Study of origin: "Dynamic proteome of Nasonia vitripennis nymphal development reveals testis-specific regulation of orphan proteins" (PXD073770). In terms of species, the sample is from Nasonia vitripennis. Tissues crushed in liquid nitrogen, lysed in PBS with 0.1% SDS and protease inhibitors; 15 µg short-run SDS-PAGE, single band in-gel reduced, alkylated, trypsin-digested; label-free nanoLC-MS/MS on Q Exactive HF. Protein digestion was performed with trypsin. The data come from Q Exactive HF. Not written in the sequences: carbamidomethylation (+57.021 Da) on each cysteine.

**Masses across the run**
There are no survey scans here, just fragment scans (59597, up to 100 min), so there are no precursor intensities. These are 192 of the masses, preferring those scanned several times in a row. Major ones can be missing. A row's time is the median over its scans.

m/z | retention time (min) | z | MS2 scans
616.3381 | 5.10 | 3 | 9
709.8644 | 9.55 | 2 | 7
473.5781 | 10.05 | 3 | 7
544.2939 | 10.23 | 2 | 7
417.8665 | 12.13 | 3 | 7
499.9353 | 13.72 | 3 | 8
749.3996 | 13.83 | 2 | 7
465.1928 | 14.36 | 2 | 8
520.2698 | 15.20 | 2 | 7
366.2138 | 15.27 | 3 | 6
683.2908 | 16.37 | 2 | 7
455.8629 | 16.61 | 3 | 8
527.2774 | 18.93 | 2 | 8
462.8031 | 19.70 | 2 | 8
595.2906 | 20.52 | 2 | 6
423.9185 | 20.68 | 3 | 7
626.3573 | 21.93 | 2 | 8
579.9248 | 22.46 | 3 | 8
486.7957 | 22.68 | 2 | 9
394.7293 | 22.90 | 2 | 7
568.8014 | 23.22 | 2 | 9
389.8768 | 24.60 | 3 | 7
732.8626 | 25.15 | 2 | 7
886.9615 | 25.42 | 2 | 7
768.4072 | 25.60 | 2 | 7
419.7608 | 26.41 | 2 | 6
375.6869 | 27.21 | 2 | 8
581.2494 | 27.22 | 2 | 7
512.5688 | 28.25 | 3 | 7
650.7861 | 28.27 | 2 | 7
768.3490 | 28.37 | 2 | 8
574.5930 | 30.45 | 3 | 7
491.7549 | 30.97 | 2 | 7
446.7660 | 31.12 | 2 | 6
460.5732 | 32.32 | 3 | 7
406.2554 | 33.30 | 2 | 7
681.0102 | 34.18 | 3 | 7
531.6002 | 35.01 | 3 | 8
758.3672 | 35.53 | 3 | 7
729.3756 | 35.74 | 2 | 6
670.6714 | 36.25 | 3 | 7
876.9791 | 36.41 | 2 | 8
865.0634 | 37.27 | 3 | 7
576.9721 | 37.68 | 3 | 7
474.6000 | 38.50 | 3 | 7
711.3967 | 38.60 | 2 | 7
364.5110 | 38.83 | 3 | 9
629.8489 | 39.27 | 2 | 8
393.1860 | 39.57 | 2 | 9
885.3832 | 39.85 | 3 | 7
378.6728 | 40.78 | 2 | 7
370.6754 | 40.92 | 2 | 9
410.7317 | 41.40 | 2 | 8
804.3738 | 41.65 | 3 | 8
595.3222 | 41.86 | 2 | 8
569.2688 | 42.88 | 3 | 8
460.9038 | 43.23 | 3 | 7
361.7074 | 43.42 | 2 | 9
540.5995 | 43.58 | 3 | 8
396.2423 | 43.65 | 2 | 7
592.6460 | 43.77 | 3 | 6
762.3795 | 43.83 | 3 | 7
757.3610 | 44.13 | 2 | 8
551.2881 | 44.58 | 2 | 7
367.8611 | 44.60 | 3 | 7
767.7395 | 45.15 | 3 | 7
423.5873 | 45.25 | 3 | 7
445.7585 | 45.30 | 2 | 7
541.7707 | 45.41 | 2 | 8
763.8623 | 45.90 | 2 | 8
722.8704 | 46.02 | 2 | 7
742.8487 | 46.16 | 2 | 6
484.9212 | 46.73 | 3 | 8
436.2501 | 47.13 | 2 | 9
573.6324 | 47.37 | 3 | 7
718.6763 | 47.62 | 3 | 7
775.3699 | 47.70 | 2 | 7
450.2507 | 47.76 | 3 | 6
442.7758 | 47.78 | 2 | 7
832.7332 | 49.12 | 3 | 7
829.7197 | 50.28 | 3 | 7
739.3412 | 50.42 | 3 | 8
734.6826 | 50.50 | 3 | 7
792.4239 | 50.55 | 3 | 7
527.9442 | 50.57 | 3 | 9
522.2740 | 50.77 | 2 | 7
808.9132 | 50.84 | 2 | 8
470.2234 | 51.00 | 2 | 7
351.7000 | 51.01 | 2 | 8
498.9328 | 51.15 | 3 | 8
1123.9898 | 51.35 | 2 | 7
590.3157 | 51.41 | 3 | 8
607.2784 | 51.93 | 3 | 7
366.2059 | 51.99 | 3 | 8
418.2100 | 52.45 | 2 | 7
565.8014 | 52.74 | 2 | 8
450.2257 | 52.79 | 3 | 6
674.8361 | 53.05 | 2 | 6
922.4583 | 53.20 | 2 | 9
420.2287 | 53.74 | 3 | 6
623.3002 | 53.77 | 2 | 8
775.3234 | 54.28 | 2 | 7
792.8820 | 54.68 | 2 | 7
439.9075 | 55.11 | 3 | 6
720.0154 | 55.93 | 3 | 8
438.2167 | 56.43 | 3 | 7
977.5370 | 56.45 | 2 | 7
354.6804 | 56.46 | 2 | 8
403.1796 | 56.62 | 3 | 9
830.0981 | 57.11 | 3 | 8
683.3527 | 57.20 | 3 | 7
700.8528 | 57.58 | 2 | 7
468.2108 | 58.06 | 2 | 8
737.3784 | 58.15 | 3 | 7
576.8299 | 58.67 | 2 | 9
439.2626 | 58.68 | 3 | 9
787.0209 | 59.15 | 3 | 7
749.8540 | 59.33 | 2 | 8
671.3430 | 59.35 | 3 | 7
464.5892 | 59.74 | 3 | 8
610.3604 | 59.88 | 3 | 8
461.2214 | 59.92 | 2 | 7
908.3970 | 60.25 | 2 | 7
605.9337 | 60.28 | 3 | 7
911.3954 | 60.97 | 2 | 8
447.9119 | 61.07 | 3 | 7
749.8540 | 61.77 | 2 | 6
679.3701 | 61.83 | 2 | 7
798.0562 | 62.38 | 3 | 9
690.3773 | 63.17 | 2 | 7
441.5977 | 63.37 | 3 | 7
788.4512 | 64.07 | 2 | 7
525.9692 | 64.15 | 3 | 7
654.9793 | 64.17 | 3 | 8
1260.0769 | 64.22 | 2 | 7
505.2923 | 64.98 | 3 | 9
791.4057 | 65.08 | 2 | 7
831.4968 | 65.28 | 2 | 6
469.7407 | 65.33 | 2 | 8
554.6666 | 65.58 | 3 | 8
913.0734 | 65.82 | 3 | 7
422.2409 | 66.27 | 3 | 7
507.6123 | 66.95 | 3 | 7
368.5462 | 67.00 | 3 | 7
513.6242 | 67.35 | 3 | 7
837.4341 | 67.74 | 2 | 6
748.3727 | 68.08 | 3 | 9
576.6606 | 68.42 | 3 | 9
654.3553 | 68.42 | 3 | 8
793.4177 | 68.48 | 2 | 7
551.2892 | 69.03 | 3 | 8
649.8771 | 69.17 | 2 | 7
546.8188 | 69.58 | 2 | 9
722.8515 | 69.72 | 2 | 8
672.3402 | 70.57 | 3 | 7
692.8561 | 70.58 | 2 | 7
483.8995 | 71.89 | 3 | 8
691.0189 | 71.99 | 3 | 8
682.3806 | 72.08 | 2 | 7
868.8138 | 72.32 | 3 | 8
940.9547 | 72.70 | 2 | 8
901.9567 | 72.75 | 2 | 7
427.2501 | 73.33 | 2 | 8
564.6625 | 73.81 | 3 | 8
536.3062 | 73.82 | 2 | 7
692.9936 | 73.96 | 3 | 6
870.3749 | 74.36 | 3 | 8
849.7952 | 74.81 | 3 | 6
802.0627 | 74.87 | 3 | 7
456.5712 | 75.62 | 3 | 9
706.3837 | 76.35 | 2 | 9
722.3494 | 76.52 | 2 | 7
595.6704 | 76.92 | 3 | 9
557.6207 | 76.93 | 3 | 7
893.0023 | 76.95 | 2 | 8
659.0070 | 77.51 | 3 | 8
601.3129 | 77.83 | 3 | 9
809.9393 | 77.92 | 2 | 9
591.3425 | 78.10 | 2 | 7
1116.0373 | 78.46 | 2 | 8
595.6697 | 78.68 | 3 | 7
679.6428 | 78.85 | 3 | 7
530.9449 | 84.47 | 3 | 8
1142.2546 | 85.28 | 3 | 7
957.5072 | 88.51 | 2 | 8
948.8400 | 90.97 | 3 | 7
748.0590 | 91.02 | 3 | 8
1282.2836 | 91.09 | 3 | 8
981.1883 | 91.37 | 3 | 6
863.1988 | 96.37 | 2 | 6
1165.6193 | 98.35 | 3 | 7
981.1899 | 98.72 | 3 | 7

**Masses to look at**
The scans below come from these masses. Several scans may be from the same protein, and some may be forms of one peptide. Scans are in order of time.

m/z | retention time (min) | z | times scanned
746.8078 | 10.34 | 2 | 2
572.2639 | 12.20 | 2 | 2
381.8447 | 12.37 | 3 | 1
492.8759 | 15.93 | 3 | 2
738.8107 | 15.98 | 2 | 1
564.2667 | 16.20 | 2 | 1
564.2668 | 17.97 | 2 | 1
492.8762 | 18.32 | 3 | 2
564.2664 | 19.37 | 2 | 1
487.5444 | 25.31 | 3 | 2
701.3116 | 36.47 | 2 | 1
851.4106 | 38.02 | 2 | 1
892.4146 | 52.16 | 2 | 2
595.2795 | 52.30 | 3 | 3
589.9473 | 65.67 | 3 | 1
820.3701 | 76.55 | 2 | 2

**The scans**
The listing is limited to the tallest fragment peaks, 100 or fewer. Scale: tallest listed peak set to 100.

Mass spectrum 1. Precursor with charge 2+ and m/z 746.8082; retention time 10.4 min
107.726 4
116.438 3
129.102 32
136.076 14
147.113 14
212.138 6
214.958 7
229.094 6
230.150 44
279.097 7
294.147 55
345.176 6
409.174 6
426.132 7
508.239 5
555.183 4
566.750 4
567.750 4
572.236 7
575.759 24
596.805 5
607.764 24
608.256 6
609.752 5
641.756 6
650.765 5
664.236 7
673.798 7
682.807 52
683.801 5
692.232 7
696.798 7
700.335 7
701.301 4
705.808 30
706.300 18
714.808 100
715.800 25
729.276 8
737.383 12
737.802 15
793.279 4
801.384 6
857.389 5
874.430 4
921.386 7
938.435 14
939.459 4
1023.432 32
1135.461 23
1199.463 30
Candidates: {"YDM(ox)EHTKYDM(ox)K": "very strong"}
Interpreted peaks: y1-H2O 129.102 | imm Y 136.076 | y1 147.113 | y2-CH4SO 230.150 | b2 279.097 | y2 294.147 | y3-CH4SO 345.176 | y3 409.174 | b3 426.132 | y4-CH4SO 508.239 | y4 572.236 | y9-CH4SO 2+ 575.759 | y9 2+ 607.764 | a5 664.236 | b5 692.232 | y5 700.335 | p-CH4SO 2+ 714.808 | y6-CH4SO 737.383 | p-H2O 2+ 737.802 | b6 793.279 | y6 801.384 | y7 938.435 | b9-CH4SO 1135.461 | b9 1199.463

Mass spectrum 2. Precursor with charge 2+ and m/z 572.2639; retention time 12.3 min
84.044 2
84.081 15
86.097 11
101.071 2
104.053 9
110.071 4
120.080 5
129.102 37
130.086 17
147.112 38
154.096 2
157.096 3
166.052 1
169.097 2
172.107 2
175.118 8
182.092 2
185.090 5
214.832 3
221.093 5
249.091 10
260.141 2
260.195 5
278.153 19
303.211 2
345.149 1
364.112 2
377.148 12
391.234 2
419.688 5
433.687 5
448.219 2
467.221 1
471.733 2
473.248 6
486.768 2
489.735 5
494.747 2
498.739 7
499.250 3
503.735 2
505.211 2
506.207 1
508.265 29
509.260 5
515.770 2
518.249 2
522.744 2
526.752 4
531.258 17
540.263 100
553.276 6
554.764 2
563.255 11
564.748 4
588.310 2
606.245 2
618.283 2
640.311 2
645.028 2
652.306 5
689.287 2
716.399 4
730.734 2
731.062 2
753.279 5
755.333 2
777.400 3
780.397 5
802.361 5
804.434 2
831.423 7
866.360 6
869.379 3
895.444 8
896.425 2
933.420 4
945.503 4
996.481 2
Candidates: {"M(ox)TDKNM(ox)LMK": "very strong"}
Interpreted peaks: imm K-NH3 84.081 | imm L/I 86.097 | imm M 104.053 | y1-H2O 129.102 | y1-NH3 130.086 | y1 147.112 | b2-CH4SO 185.090 | a2 221.093 | b2 249.091 | y2-H2O 260.141 | y2 278.153 | b3 364.112 | b6 2+ 377.148 | y3 391.234 | b7 2+ 433.687 | y7 2+ 448.219 | y8-H2O 2+ 489.735 | y8 2+ 498.739 | int(NM(ox)LM) 506.207 | p-CH4SO 2+ 540.263 | p-H2O 2+ 563.255 | y5-CH4SO 588.310 | b5 606.245 | y5 652.306 | b6-CH4SO 689.287 | b6 753.279 | y6 780.397 | b7 866.360 | y7 895.444 | y8 996.481

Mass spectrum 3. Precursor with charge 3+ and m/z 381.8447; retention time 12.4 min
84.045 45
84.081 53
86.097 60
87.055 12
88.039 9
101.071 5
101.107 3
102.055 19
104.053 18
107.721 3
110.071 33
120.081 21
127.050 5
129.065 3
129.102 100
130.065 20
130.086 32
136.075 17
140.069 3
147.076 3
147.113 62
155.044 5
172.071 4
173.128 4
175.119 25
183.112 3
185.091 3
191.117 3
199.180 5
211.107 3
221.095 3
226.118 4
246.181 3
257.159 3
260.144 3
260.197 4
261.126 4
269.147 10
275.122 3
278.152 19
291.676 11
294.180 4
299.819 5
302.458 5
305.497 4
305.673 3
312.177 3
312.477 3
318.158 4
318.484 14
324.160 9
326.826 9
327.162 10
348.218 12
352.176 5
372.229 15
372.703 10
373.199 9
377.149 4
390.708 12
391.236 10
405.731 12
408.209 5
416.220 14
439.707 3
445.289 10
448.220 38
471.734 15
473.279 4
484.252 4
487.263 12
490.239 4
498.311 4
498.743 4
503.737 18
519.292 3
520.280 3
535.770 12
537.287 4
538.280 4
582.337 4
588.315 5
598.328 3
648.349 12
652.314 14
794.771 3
Same neutral mass as scan 2, in a different charge state and at about the same time. The peaks in common include that scan's b6 2+, y1, y2, y3, y5, y7 2+ and y8 2+.
Candidates: {"M(ox)TDKNM(ox)LMK": "very strong"}
Interpreted peaks: imm K-NH3 84.081 | imm L/I 86.097 | imm N 87.055 | imm D 88.039 | imm K 101.107 | imm M 104.053 | y1-H2O 129.102 | y1-NH3 130.086 | y1 147.113 | b2-CH4SO 185.091 | a2 221.095 | y2-H2O 260.144 | y2-NH3 261.126 | y2 278.152 | b6 2+ 377.149 | y6 2+ 390.708 | y3 391.236 | y7-CH4SO 2+ 416.220 | y7-NH3 2+ 439.707 | y7 2+ 448.220 | y8 2+ 498.743 | y5-CH4SO 588.315 | y5 652.314

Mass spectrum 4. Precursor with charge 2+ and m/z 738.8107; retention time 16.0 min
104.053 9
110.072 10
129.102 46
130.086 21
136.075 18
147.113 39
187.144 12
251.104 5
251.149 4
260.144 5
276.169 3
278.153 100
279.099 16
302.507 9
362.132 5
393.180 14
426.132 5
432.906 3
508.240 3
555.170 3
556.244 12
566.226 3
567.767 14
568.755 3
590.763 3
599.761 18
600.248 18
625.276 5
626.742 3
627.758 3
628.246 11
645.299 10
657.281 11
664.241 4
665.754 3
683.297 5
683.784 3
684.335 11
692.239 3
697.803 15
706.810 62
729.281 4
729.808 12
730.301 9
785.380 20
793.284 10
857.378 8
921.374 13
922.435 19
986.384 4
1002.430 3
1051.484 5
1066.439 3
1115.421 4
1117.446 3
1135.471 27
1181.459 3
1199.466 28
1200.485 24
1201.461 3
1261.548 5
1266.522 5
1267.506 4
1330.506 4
Relative to scan 1, this peptide measures about 16.00 Da lighter. Shared peaks include that scan's b2, b3, b5, b6, b9 and y1. Shifted by that mass: scan 1's y2 to 278.153, y3 to 393.180, y4 to 556.244, y5 to 684.335, y6 to 785.380.
Candidates: {"YDM(ox)EHTKYDMK": "very strong"}
Interpreted peaks: imm M 104.053 | imm H 110.072 | y1-H2O 129.102 | y1-NH3 130.086 | imm Y 136.075 | y1 147.113 | a2 251.104 | y2-H2O 260.144 | y2 278.153 | b2 279.099 | b3-CH4SO 362.132 | y3 393.180 | b3 426.132 | int(TKYD) 508.240 | b4 555.170 | y4 556.244 | y9-CH4SO 2+ 567.767 | y9-H2O 2+ 590.763 | y9 2+ 599.761 | b9 2+ 600.248 | y10-CH4SO 2+ 625.276 | y10 2+ 657.281 | a5 664.241 | b10 2+ 665.754 | y5 684.335 | b5 692.239 | p-CH4SO 2+ 706.810 | b6-CH4SO 729.281 | p-H2O 2+ 729.808 | p-NH3 2+ 730.301 | y6 785.380 | b6 793.284 | b7-CH4SO 857.378 | b7 921.374 | y7 922.435 | y8 1051.484 | b8-H2O 1066.439 | b9-CH4SO 1135.471 | b9-H2O 1181.459 | b9 1199.466 | b10 1330.506

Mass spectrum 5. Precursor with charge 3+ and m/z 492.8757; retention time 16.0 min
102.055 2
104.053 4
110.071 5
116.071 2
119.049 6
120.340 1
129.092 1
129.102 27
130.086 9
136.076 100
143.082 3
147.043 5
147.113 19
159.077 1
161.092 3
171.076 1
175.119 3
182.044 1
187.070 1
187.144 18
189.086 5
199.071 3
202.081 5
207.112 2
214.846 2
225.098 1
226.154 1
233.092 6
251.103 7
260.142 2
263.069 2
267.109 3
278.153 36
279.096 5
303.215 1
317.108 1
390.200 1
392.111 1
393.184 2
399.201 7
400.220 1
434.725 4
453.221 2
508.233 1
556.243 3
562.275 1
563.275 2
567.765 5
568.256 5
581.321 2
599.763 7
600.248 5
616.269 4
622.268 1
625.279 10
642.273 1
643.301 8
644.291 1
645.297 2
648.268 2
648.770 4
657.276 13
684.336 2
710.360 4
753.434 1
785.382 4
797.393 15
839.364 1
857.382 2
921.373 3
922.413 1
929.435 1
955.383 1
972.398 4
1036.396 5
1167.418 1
The same neutral mass as scan 4, in a different charge state and at about the same time. Recurring here: that scan's b7, y1, y2, y4, y5, y6, y9 2+ and y10 2+.
Candidates: {"YDM(ox)EHTKYDMK": "very strong"}
Interpreted peaks: imm E 102.055 | imm M 104.053 | imm H 110.071 | y1-H2O 129.102 | y1-NH3 130.086 | imm Y 136.076 | y1 147.113 | a2 251.103 | y2-H2O 260.142 | int(DM(ox)) 263.069 | int(EH) 267.109 | y2 278.153 | b2 279.096 | int(DM(ox)E) 392.111 | y4 556.243 | y9-CH4SO 2+ 567.765 | y9 2+ 599.763 | y10-CH4SO 2+ 625.279 | y10-H2O 2+ 648.268 | y10 2+ 657.276 | y5 684.336 | y6 785.382 | b7 921.373

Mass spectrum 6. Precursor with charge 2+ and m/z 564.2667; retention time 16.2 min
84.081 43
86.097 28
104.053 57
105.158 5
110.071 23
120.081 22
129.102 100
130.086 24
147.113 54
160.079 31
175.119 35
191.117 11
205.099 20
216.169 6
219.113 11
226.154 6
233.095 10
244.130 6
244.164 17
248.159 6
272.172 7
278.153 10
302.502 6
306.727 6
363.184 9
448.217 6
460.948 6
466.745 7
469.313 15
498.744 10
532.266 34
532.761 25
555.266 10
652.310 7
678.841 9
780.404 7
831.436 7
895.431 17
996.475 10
Compared with scan 3, the neutral mass is about 15.99 Da lighter. Shared peaks include that scan's y1, y2, y5, y7 2+ and y8 2+.
Candidates: {"MTDKNM(ox)LMK": "strong", "MTDKNMLM(ox)K": "very weak"}
Interpreted peaks under the best match: imm K-NH3 84.081 | imm L/I 86.097 | imm M 104.053 | y1-H2O 129.102 | y1-NH3 130.086 | y1 147.113 | a2 205.099 | b2 233.095 | y2 278.153 | y7 2+ 448.217 | y8-CH4SO 2+ 466.745 | y8 2+ 498.744 | p-CH4SO 2+ 532.266 | p-H2O 2+ 555.266 | y5 652.310 | y6 780.404 | y7-CH4SO 831.436 | y7 895.431 | y8 996.475

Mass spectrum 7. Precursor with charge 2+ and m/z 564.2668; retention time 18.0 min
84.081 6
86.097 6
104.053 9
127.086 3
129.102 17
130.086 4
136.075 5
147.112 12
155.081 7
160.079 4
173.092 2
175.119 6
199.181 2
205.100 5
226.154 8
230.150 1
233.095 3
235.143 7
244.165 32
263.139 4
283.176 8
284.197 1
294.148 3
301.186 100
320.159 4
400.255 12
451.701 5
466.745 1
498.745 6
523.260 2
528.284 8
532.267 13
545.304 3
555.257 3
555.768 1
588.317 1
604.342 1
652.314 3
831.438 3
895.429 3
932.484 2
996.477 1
The same precursor as scan 6, but 2 min later. A modification may sit on another residue here, which would move the fragments between the two sites. Recurring here: scan 6's b2, y1, y5, y7, y8 and y8 2+.
Candidates: {"MTDKNMLM(ox)K": "strong", "MTDKNM(ox)LMK": "very weak"}
Interpreted peaks under the best match: imm K-NH3 84.081 | imm L/I 86.097 | imm M 104.053 | y1-H2O 129.102 | y1-NH3 130.086 | y1 147.112 | a2 205.100 | y2-CH4SO 230.150 | b2 233.095 | y2 294.148 | y8-CH4SO 2+ 466.745 | y8 2+ 498.745 | p-CH4SO 2+ 532.267 | p-H2O 2+ 555.257 | y5-CH4SO 588.317 | y5 652.314 | y7-CH4SO 831.438 | y7 895.429 | y8-CH4SO 932.484 | y8 996.477

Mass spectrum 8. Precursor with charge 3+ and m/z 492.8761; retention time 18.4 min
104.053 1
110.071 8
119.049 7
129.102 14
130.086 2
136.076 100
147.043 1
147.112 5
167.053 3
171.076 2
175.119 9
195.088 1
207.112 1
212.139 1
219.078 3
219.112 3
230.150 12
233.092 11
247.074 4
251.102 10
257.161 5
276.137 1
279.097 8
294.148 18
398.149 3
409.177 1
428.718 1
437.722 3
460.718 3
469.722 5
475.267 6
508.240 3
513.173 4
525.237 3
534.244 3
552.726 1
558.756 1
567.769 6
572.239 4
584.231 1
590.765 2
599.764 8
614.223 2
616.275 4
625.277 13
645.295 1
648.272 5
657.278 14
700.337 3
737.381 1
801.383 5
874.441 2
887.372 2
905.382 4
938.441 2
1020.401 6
Same neutral mass as scan 4, in a different charge state, but 2 min later. A modification may sit on another residue here, which would move the fragments between the two sites. The peaks in common include that scan's b2, y1, y9 2+ and y10 2+.
Candidates: {"YDMEHTKYDM(ox)K": "very strong"}
Interpreted peaks: imm M 104.053 | imm H 110.071 | y1-H2O 129.102 | y1-NH3 130.086 | imm Y 136.076 | y1 147.112 | int(DM-CO) 219.078 | y2-CH4SO 230.150 | int(DM) 247.074 | a2 251.102 | y2-H2O 276.137 | b2 279.097 | y2 294.148 | int(MEH) 398.149 | y3 409.177 | y7-CH4SO 2+ 437.722 | y7-H2O 2+ 460.718 | y7 2+ 469.722 | y4-CH4SO 508.240 | int(DMEH) 513.173 | y8-H2O 2+ 525.237 | y8 2+ 534.244 | y9-CH4SO 2+ 567.769 | y4 572.239 | y9-H2O 2+ 590.765 | y9 2+ 599.764 | y10-CH4SO 2+ 625.277 | y10-H2O 2+ 648.272 | y10 2+ 657.278 | y5 700.337 | y6-CH4SO 737.381 | y6 801.383 | y7-CH4SO 874.441 | b7-H2O 887.372 | b7 905.382 | y7 938.441

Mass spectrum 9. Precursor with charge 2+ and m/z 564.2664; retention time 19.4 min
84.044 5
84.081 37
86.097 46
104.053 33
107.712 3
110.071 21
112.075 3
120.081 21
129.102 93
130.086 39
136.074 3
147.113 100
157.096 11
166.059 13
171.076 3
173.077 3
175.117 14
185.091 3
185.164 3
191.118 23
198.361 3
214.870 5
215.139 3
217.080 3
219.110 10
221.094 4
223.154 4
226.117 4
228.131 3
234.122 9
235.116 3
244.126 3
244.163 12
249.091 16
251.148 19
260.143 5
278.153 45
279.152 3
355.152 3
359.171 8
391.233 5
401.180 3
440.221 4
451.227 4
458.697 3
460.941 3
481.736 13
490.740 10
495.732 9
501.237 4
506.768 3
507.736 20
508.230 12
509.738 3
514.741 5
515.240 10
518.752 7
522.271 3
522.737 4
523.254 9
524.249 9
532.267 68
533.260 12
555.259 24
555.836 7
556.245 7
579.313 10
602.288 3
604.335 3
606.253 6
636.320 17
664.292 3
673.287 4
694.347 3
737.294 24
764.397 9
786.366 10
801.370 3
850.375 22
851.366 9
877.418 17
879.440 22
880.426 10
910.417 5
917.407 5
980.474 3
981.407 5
Compared with scan 3, the neutral mass is about 15.99 Da lighter. Shared peaks include scan 3's y1, y2 and y3. Shifted by that mass, divided by the ion's charge: that scan's y5 to 636.320, y7 2+ to 440.221, y8 2+ to 490.740.
Candidates: {"M(ox)TDKNMLMK": "very strong"}
Interpreted peaks: imm K-NH3 84.081 | imm L/I 86.097 | imm M 104.053 | y1-H2O 129.102 | y1-NH3 130.086 | y1 147.113 | b2-CH4SO 185.091 | int(TD) 217.080 | a2 221.094 | b2 249.091 | y2-H2O 260.143 | y2 278.153 | int(NML) 359.171 | y3 391.233 | y7 2+ 440.221 | y8-H2O 2+ 481.736 | y8 2+ 490.740 | y4 522.271 | p-CH4SO 2+ 532.267 | p-H2O 2+ 555.259 | b5 606.253 | y5 636.320 | b6 737.294 | b7 850.375 | y7 879.440 | y8 980.474 | b8 981.407

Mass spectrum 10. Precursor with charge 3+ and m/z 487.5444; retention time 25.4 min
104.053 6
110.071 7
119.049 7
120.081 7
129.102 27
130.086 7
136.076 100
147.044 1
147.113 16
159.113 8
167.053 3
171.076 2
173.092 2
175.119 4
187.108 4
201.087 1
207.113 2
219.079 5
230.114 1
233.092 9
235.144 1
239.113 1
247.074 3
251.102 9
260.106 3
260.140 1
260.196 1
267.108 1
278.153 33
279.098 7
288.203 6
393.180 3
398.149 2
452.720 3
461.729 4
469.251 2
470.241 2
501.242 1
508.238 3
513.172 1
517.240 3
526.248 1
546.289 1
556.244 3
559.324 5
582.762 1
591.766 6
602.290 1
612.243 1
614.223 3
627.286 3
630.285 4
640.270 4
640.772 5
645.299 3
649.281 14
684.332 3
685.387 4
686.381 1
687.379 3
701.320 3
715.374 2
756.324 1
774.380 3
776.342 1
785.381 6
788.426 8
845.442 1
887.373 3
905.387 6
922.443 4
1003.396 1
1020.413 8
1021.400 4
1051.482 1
Relative to scan 5, this peptide measures about 15.99 Da lighter. The peaks in common include scan 5's b2, y1, y2, y4, y5 and y6. Moved by the same mass, divided by the ion's charge: that scan's b7 to 905.387, y9 2+ to 591.766, y10 2+ to 649.281.
Candidates: {"YDMEHTKYDMK": "very strong"}
Interpreted peaks: imm M 104.053 | imm H 110.071 | y1-H2O 129.102 | y1-NH3 130.086 | imm Y 136.076 | y1 147.113 | int(DM-CO) 219.079 | int(HT) 239.113 | int(DM) 247.074 | a2 251.102 | y2-H2O 260.140 | int(EH) 267.108 | y2 278.153 | b2 279.098 | y3 393.180 | int(MEH) 398.149 | y7-H2O 2+ 452.720 | y7 2+ 461.729 | int(TKYD) 508.238 | int(DMEH) 513.172 | y8-H2O 2+ 517.240 | y8 2+ 526.248 | y4 556.244 | y9-H2O 2+ 582.762 | y9 2+ 591.766 | y10-H2O 2+ 640.270 | y10-NH3 2+ 640.772 | y10 2+ 649.281 | y5 684.332 | y6 785.381 | b7-H2O 887.373 | b7 905.387 | y7 922.443 | y8 1051.482

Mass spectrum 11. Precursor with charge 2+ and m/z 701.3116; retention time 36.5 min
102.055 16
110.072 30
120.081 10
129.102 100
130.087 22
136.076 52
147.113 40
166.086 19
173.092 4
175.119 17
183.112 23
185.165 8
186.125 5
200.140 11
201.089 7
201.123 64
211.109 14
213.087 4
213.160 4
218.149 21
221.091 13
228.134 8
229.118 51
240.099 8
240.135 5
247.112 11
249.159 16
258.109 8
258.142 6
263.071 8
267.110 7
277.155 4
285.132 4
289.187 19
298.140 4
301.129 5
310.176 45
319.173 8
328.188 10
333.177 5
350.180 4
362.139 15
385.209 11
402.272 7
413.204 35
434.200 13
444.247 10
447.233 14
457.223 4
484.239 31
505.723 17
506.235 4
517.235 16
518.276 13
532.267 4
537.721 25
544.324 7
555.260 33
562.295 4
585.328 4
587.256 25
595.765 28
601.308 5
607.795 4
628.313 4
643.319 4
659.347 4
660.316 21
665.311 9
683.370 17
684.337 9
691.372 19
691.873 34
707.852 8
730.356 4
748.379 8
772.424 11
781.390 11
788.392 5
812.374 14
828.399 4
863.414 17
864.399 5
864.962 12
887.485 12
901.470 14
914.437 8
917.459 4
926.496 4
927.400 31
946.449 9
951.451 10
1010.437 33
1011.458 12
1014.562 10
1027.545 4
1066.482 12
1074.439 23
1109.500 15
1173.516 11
Candidates: {"EVVM(ox)DFM(ox)AHYK": "very strong"}
Interpreted peaks: a1 102.055 | imm H 110.072 | imm F 120.081 | y1-H2O 129.102 | y1-NH3 130.087 | imm Y 136.076 | y1 147.113 | a2 201.123 | b2-H2O 211.109 | b2 229.118 | y2 310.176 | b3 328.188 | int(VM(ox)D) 362.139 | y3 447.233 | y8-CH4SO 2+ 505.723 | y4 518.276 | y8 2+ 537.721 | y9-CH4SO 2+ 555.260 | y9 2+ 587.256 | y5-CH4SO 601.308 | y5 665.311 | y6-CH4SO 748.379 | y6 812.374 | y7 927.400 | y8-CH4SO 1010.437 | y8 1074.439 | y9-CH4SO 1109.500 | y9 1173.516
Probably co-isolated: YGLDYQQAQGEK [z=2] - b2 221.091 | y3 333.177 | y7 788.392 | y8 951.451 | y9 1066.482

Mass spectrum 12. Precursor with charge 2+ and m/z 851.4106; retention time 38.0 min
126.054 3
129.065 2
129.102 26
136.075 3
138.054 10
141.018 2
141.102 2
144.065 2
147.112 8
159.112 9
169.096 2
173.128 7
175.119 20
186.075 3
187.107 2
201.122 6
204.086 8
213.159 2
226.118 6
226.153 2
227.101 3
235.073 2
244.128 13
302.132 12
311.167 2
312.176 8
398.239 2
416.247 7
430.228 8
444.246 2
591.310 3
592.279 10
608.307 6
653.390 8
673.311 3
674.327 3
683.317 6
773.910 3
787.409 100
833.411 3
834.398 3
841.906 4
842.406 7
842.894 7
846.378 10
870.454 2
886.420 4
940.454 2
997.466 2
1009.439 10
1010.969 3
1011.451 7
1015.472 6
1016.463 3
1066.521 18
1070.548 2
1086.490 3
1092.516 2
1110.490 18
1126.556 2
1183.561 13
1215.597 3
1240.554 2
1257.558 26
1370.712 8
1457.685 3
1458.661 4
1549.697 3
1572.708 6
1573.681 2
Candidates: {"KDSIFTYYNQEHR selected as M+1": "very strong"}
Interpreted peaks: imm Y 136.075 | y1 175.119 | b2-H2O 226.118 | b2-NH3 227.101 | b2 244.128 | y2 312.176 | a4 416.247 | b4 444.246 | b5 591.310 | y5 683.317 | p-H2O 2+ 841.906 | p-H2O 2+ isotope 842.406 | y6 846.378 | y7 1009.439 | y8 1110.490 | y9 1257.558 | y11 1457.685 | y12 1572.708

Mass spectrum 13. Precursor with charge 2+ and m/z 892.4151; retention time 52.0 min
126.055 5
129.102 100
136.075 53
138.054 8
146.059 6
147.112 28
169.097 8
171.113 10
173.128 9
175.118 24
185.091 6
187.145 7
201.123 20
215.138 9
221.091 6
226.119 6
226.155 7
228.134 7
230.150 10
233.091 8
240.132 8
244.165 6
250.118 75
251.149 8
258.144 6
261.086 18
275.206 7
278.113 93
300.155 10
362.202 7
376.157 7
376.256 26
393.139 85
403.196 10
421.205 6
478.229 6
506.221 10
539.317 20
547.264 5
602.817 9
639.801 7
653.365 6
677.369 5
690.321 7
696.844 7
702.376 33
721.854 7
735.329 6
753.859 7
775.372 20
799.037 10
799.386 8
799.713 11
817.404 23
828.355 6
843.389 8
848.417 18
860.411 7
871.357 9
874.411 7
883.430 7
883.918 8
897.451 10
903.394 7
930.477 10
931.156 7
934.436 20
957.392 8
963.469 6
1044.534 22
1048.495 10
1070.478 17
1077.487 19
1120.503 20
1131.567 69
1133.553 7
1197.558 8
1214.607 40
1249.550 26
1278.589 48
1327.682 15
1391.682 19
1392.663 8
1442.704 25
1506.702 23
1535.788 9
Candidates: {"NYDIM(ox)SNIDYYTKK": "very strong"}
Interpreted peaks: y1-H2O 129.102 | imm Y 136.075 | y1 147.112 | int(NI) 228.134 | int(TK) 230.150 | a2 250.118 | b2-NH3 261.086 | y2 275.206 | b2 278.113 | y3 376.256 | b3 393.139 | a4 478.229 | b4 506.221 | y4 539.317 | y10 2+ 639.801 | y5 702.376 | y12-CH4SO 2+ 721.854 | y12 2+ 753.859 | y6-H2O 799.386 | y6 817.404 | p-CH4SO 2+ 860.411 | y7 930.477 | y8 1044.534 | y9 1131.567 | y10-CH4SO 1214.607 | y10 1278.589 | y11-CH4SO 1327.682 | y11 1391.682 | y12-CH4SO 1442.704 | y12 1506.702

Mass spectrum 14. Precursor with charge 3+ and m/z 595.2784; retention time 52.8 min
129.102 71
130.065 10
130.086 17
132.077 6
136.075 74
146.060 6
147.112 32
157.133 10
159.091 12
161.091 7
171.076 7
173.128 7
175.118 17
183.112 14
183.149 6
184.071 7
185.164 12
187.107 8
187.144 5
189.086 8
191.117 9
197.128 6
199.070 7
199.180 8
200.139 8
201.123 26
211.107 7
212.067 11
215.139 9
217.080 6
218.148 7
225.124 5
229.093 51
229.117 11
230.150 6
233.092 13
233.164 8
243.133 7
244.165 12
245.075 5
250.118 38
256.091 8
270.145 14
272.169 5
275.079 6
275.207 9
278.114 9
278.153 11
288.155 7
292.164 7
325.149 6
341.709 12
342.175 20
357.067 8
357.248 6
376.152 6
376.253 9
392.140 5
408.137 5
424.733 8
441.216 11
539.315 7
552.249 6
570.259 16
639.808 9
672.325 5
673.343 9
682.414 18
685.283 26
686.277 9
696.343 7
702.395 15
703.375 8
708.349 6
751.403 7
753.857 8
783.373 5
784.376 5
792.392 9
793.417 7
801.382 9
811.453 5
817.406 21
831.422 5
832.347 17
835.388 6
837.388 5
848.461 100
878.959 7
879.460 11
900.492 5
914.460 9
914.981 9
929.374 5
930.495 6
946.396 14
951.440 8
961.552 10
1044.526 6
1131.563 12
The same neutral mass as scan 13, in a different charge state. The peaks in common include that scan's y3, y4, y6, y7, y8, y9, y10 2+ and y12 2+.
Candidates: {"NYDIM(ox)SNIDYYTKK": "very strong"}
Interpreted peaks: y1-H2O 129.102 | y1-NH3 130.086 | imm Y 136.075 | y1 147.112 | a2 250.118 | y2 275.207 | b2 278.114 | int(DIM(ox)) 376.152 | y3 376.253 | y4 539.315 | y10 2+ 639.808 | y11 2+ 696.343 | y12 2+ 753.857 | y6 817.406 | y13 2+ 835.388 | y7 930.495 | y8 1044.526 | y9 1131.563
Probably co-isolated: YKLESSENFDEYMK [z=3] - y2 278.153 | b2 292.164 | y3 441.216 | y4 570.259 | y5 685.283 | b6 708.349 | y6 832.347 | y7 946.396 | b8 951.440

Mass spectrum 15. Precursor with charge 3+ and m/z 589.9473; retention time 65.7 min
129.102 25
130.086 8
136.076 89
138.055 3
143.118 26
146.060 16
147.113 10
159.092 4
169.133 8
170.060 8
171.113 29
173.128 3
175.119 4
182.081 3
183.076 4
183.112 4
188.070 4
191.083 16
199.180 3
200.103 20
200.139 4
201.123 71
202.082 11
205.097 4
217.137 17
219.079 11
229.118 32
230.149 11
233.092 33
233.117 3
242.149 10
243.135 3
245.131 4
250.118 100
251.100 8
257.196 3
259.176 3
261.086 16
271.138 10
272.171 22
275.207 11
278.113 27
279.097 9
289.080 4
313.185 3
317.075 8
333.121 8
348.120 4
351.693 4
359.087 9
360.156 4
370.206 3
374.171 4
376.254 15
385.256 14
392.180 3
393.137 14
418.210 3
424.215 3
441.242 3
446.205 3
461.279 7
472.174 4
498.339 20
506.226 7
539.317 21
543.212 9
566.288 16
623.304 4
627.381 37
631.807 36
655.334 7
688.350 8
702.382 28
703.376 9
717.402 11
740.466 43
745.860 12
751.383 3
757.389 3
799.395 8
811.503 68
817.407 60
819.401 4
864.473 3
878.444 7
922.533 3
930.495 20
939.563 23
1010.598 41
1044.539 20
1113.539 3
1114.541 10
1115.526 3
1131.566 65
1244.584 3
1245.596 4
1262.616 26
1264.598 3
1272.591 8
Compared with scan 14, this peptide measures about 15.99 Da lighter. The peaks in common include that scan's y1, y2, y3, y4, y6, y7, y8 and y9. Moved by the same mass, divided by the ion's charge: scan 14's y10 2+ to 631.807, y11 2+ to 688.350, y12 2+ to 745.860.
Candidates: {"NYDIMSNIDYYTKK": "very strong"}
Interpreted peaks: y1-H2O 129.102 | y1-NH3 130.086 | imm Y 136.076 | y1 147.113 | int(MS-CO) 191.083 | int(DI-CO) 201.123 | int(SN) 202.082 | int(IM-CO) 217.137 | int(MS) 219.079 | int(DI) 229.118 | int(TK) 230.149 | int(IM) 245.131 | a2 250.118 | int(YD-CO) 251.100 | y2-H2O 257.196 | b2-NH3 261.086 | y2 275.207 | b2 278.113 | int(YD) 279.097 | int(MSN) 333.121 | y5 2+ 351.693 | int(DIM) 360.156 | y3 376.254 | int(YDI) 392.180 | b3 393.137 | int(IMSN) 446.205 | b4 506.226 | y4 539.317 | y9 2+ 566.288 | y10 2+ 631.807 | y11 2+ 688.350 | y5 702.382 | y12 2+ 745.860 | y6-H2O 799.395 | y6 817.407 | y7 930.495 | y8 1044.539 | y9-H2O 1113.539 | y9-NH3 1114.541 | y9 1131.566 | y10-H2O 1244.584 | y10-NH3 1245.596 | y10 1262.616
Probably co-isolated: AVAQALEIIPR [z=2] - b2 171.113 | y1 175.119 | b3 242.149 | y2 272.171 | b4 370.206 | y3 385.256 | b5 441.242 | y4 498.339 | y5 627.381 | y6 740.466 | y7 811.503 | y8 939.563 | y9 1010.598

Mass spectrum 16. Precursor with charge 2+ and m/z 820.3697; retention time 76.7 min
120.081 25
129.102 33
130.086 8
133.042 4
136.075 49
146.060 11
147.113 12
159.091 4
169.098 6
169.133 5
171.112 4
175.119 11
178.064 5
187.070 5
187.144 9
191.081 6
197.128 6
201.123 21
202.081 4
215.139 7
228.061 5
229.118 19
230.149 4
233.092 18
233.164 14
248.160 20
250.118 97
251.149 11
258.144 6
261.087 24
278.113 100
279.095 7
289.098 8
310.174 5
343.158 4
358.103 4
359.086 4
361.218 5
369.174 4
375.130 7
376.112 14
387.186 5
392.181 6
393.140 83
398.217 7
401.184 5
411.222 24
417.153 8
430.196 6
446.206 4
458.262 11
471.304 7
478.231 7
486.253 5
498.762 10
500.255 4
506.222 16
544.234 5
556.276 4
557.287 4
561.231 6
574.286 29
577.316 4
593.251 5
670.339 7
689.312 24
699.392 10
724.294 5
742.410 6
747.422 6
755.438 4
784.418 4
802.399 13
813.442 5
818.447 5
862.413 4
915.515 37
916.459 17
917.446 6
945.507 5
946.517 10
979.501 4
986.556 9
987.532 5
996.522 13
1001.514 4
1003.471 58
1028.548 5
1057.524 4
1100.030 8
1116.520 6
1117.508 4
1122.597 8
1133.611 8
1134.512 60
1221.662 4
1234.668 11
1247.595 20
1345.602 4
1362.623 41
Against scan 15, this peptide measures about 128.10 Da lighter. The peaks in common include that scan's b2, b3, b4 and y1. Shifted by that mass: that scan's y3 to 248.160 (y2 here), y4 to 411.222 (y3 here), y5 to 574.286 (y4 here), y6 to 689.312 (y5 here), y7 to 802.399 (y6 here).
Candidates: {"NYDIMSNIDYYTK": "very strong"}
Interpreted peaks: y1-H2O 129.102 | y1-NH3 130.086 | imm Y 136.075 | y1 147.113 | int(SN) 202.081 | y2-H2O 230.149 | y2 248.160 | a2 250.118 | b2-NH3 261.087 | b2 278.113 | int(YD) 279.095 | int(NID) 343.158 | b3-H2O 375.130 | b3-NH3 376.112 | int(YDI) 392.181 | b3 393.140 | y3 411.222 | int(SNID) 430.196 | int(IMSN) 446.206 | a4 478.231 | b4 506.222 | y4-H2O 556.276 | y4 574.286 | y5 689.312 | b6 724.294 | y6 802.399 | y8 1003.471 | y9 1134.512 | y10 1247.595 | y11-NH3 1345.602 | y11 1362.623
Probably co-isolated: VETGVLKPGM(ox)VVTFAPAGLTTEVK [z=3] - b2 229.118 | b4 387.186 | b5 486.253 | y5 577.316 | y7 747.422 | y9 915.515 | y10 986.556 | b10 1028.548 | y11 1133.611 | y12 1234.668

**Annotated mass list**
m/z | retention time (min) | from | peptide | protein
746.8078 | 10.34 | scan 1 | YDM(ox)EHTKYDM(ox)K | Uncharacterized protein (A0A7M7TCF4)
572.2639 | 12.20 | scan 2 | M(ox)TDKNM(ox)LMK | Uncharacterized protein (A0A7M7TCF4)
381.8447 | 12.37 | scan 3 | M(ox)TDKNM(ox)LMK | Uncharacterized protein (A0A7M7TCF4)
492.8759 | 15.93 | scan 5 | YDM(ox)EHTKYDMK | Uncharacterized protein (A0A7M7TCF4)
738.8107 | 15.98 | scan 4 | YDM(ox)EHTKYDMK | Uncharacterized protein (A0A7M7TCF4)
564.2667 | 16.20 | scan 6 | MTDKNM(ox)LMK (site uncertain) | Uncharacterized protein (A0A7M7TCF4)
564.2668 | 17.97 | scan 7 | MTDKNMLM(ox)K (site uncertain) | Uncharacterized protein (A0A7M7TCF4)
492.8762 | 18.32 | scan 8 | YDMEHTKYDM(ox)K | Uncharacterized protein (A0A7M7TCF4)
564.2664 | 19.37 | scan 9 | M(ox)TDKNMLMK | Uncharacterized protein (A0A7M7TCF4)
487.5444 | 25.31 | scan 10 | YDMEHTKYDMK | Uncharacterized protein (A0A7M7TCF4)
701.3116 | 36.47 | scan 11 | EVVM(ox)DFM(ox)AHYK | Uncharacterized protein (A0A7M7TCF4)
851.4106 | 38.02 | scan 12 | KDSIFTYYNQEHR selected as M+1 | Uncharacterized protein (A0A7M7TCF4)
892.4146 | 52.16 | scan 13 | NYDIM(ox)SNIDYYTKK | Uncharacterized protein (A0A7M7TCF4)
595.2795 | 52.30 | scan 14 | NYDIM(ox)SNIDYYTKK | Uncharacterized protein (A0A7M7TCF4)
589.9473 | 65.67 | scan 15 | NYDIMSNIDYYTKK | Uncharacterized protein (A0A7M7TCF4)
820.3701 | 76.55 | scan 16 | NYDIMSNIDYYTK | Uncharacterized protein (A0A7M7TCF4)

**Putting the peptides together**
- Scans 1, 2, 3, 4, 5, 6, 7, 8, 9, 10, 11, 12, 13, 14, 15 and 16: 6 peptides of Uncharacterized protein (A0A7M7TCF4). These scans cover residues 25-44, 71-95 and 101-113 of its 782 residues.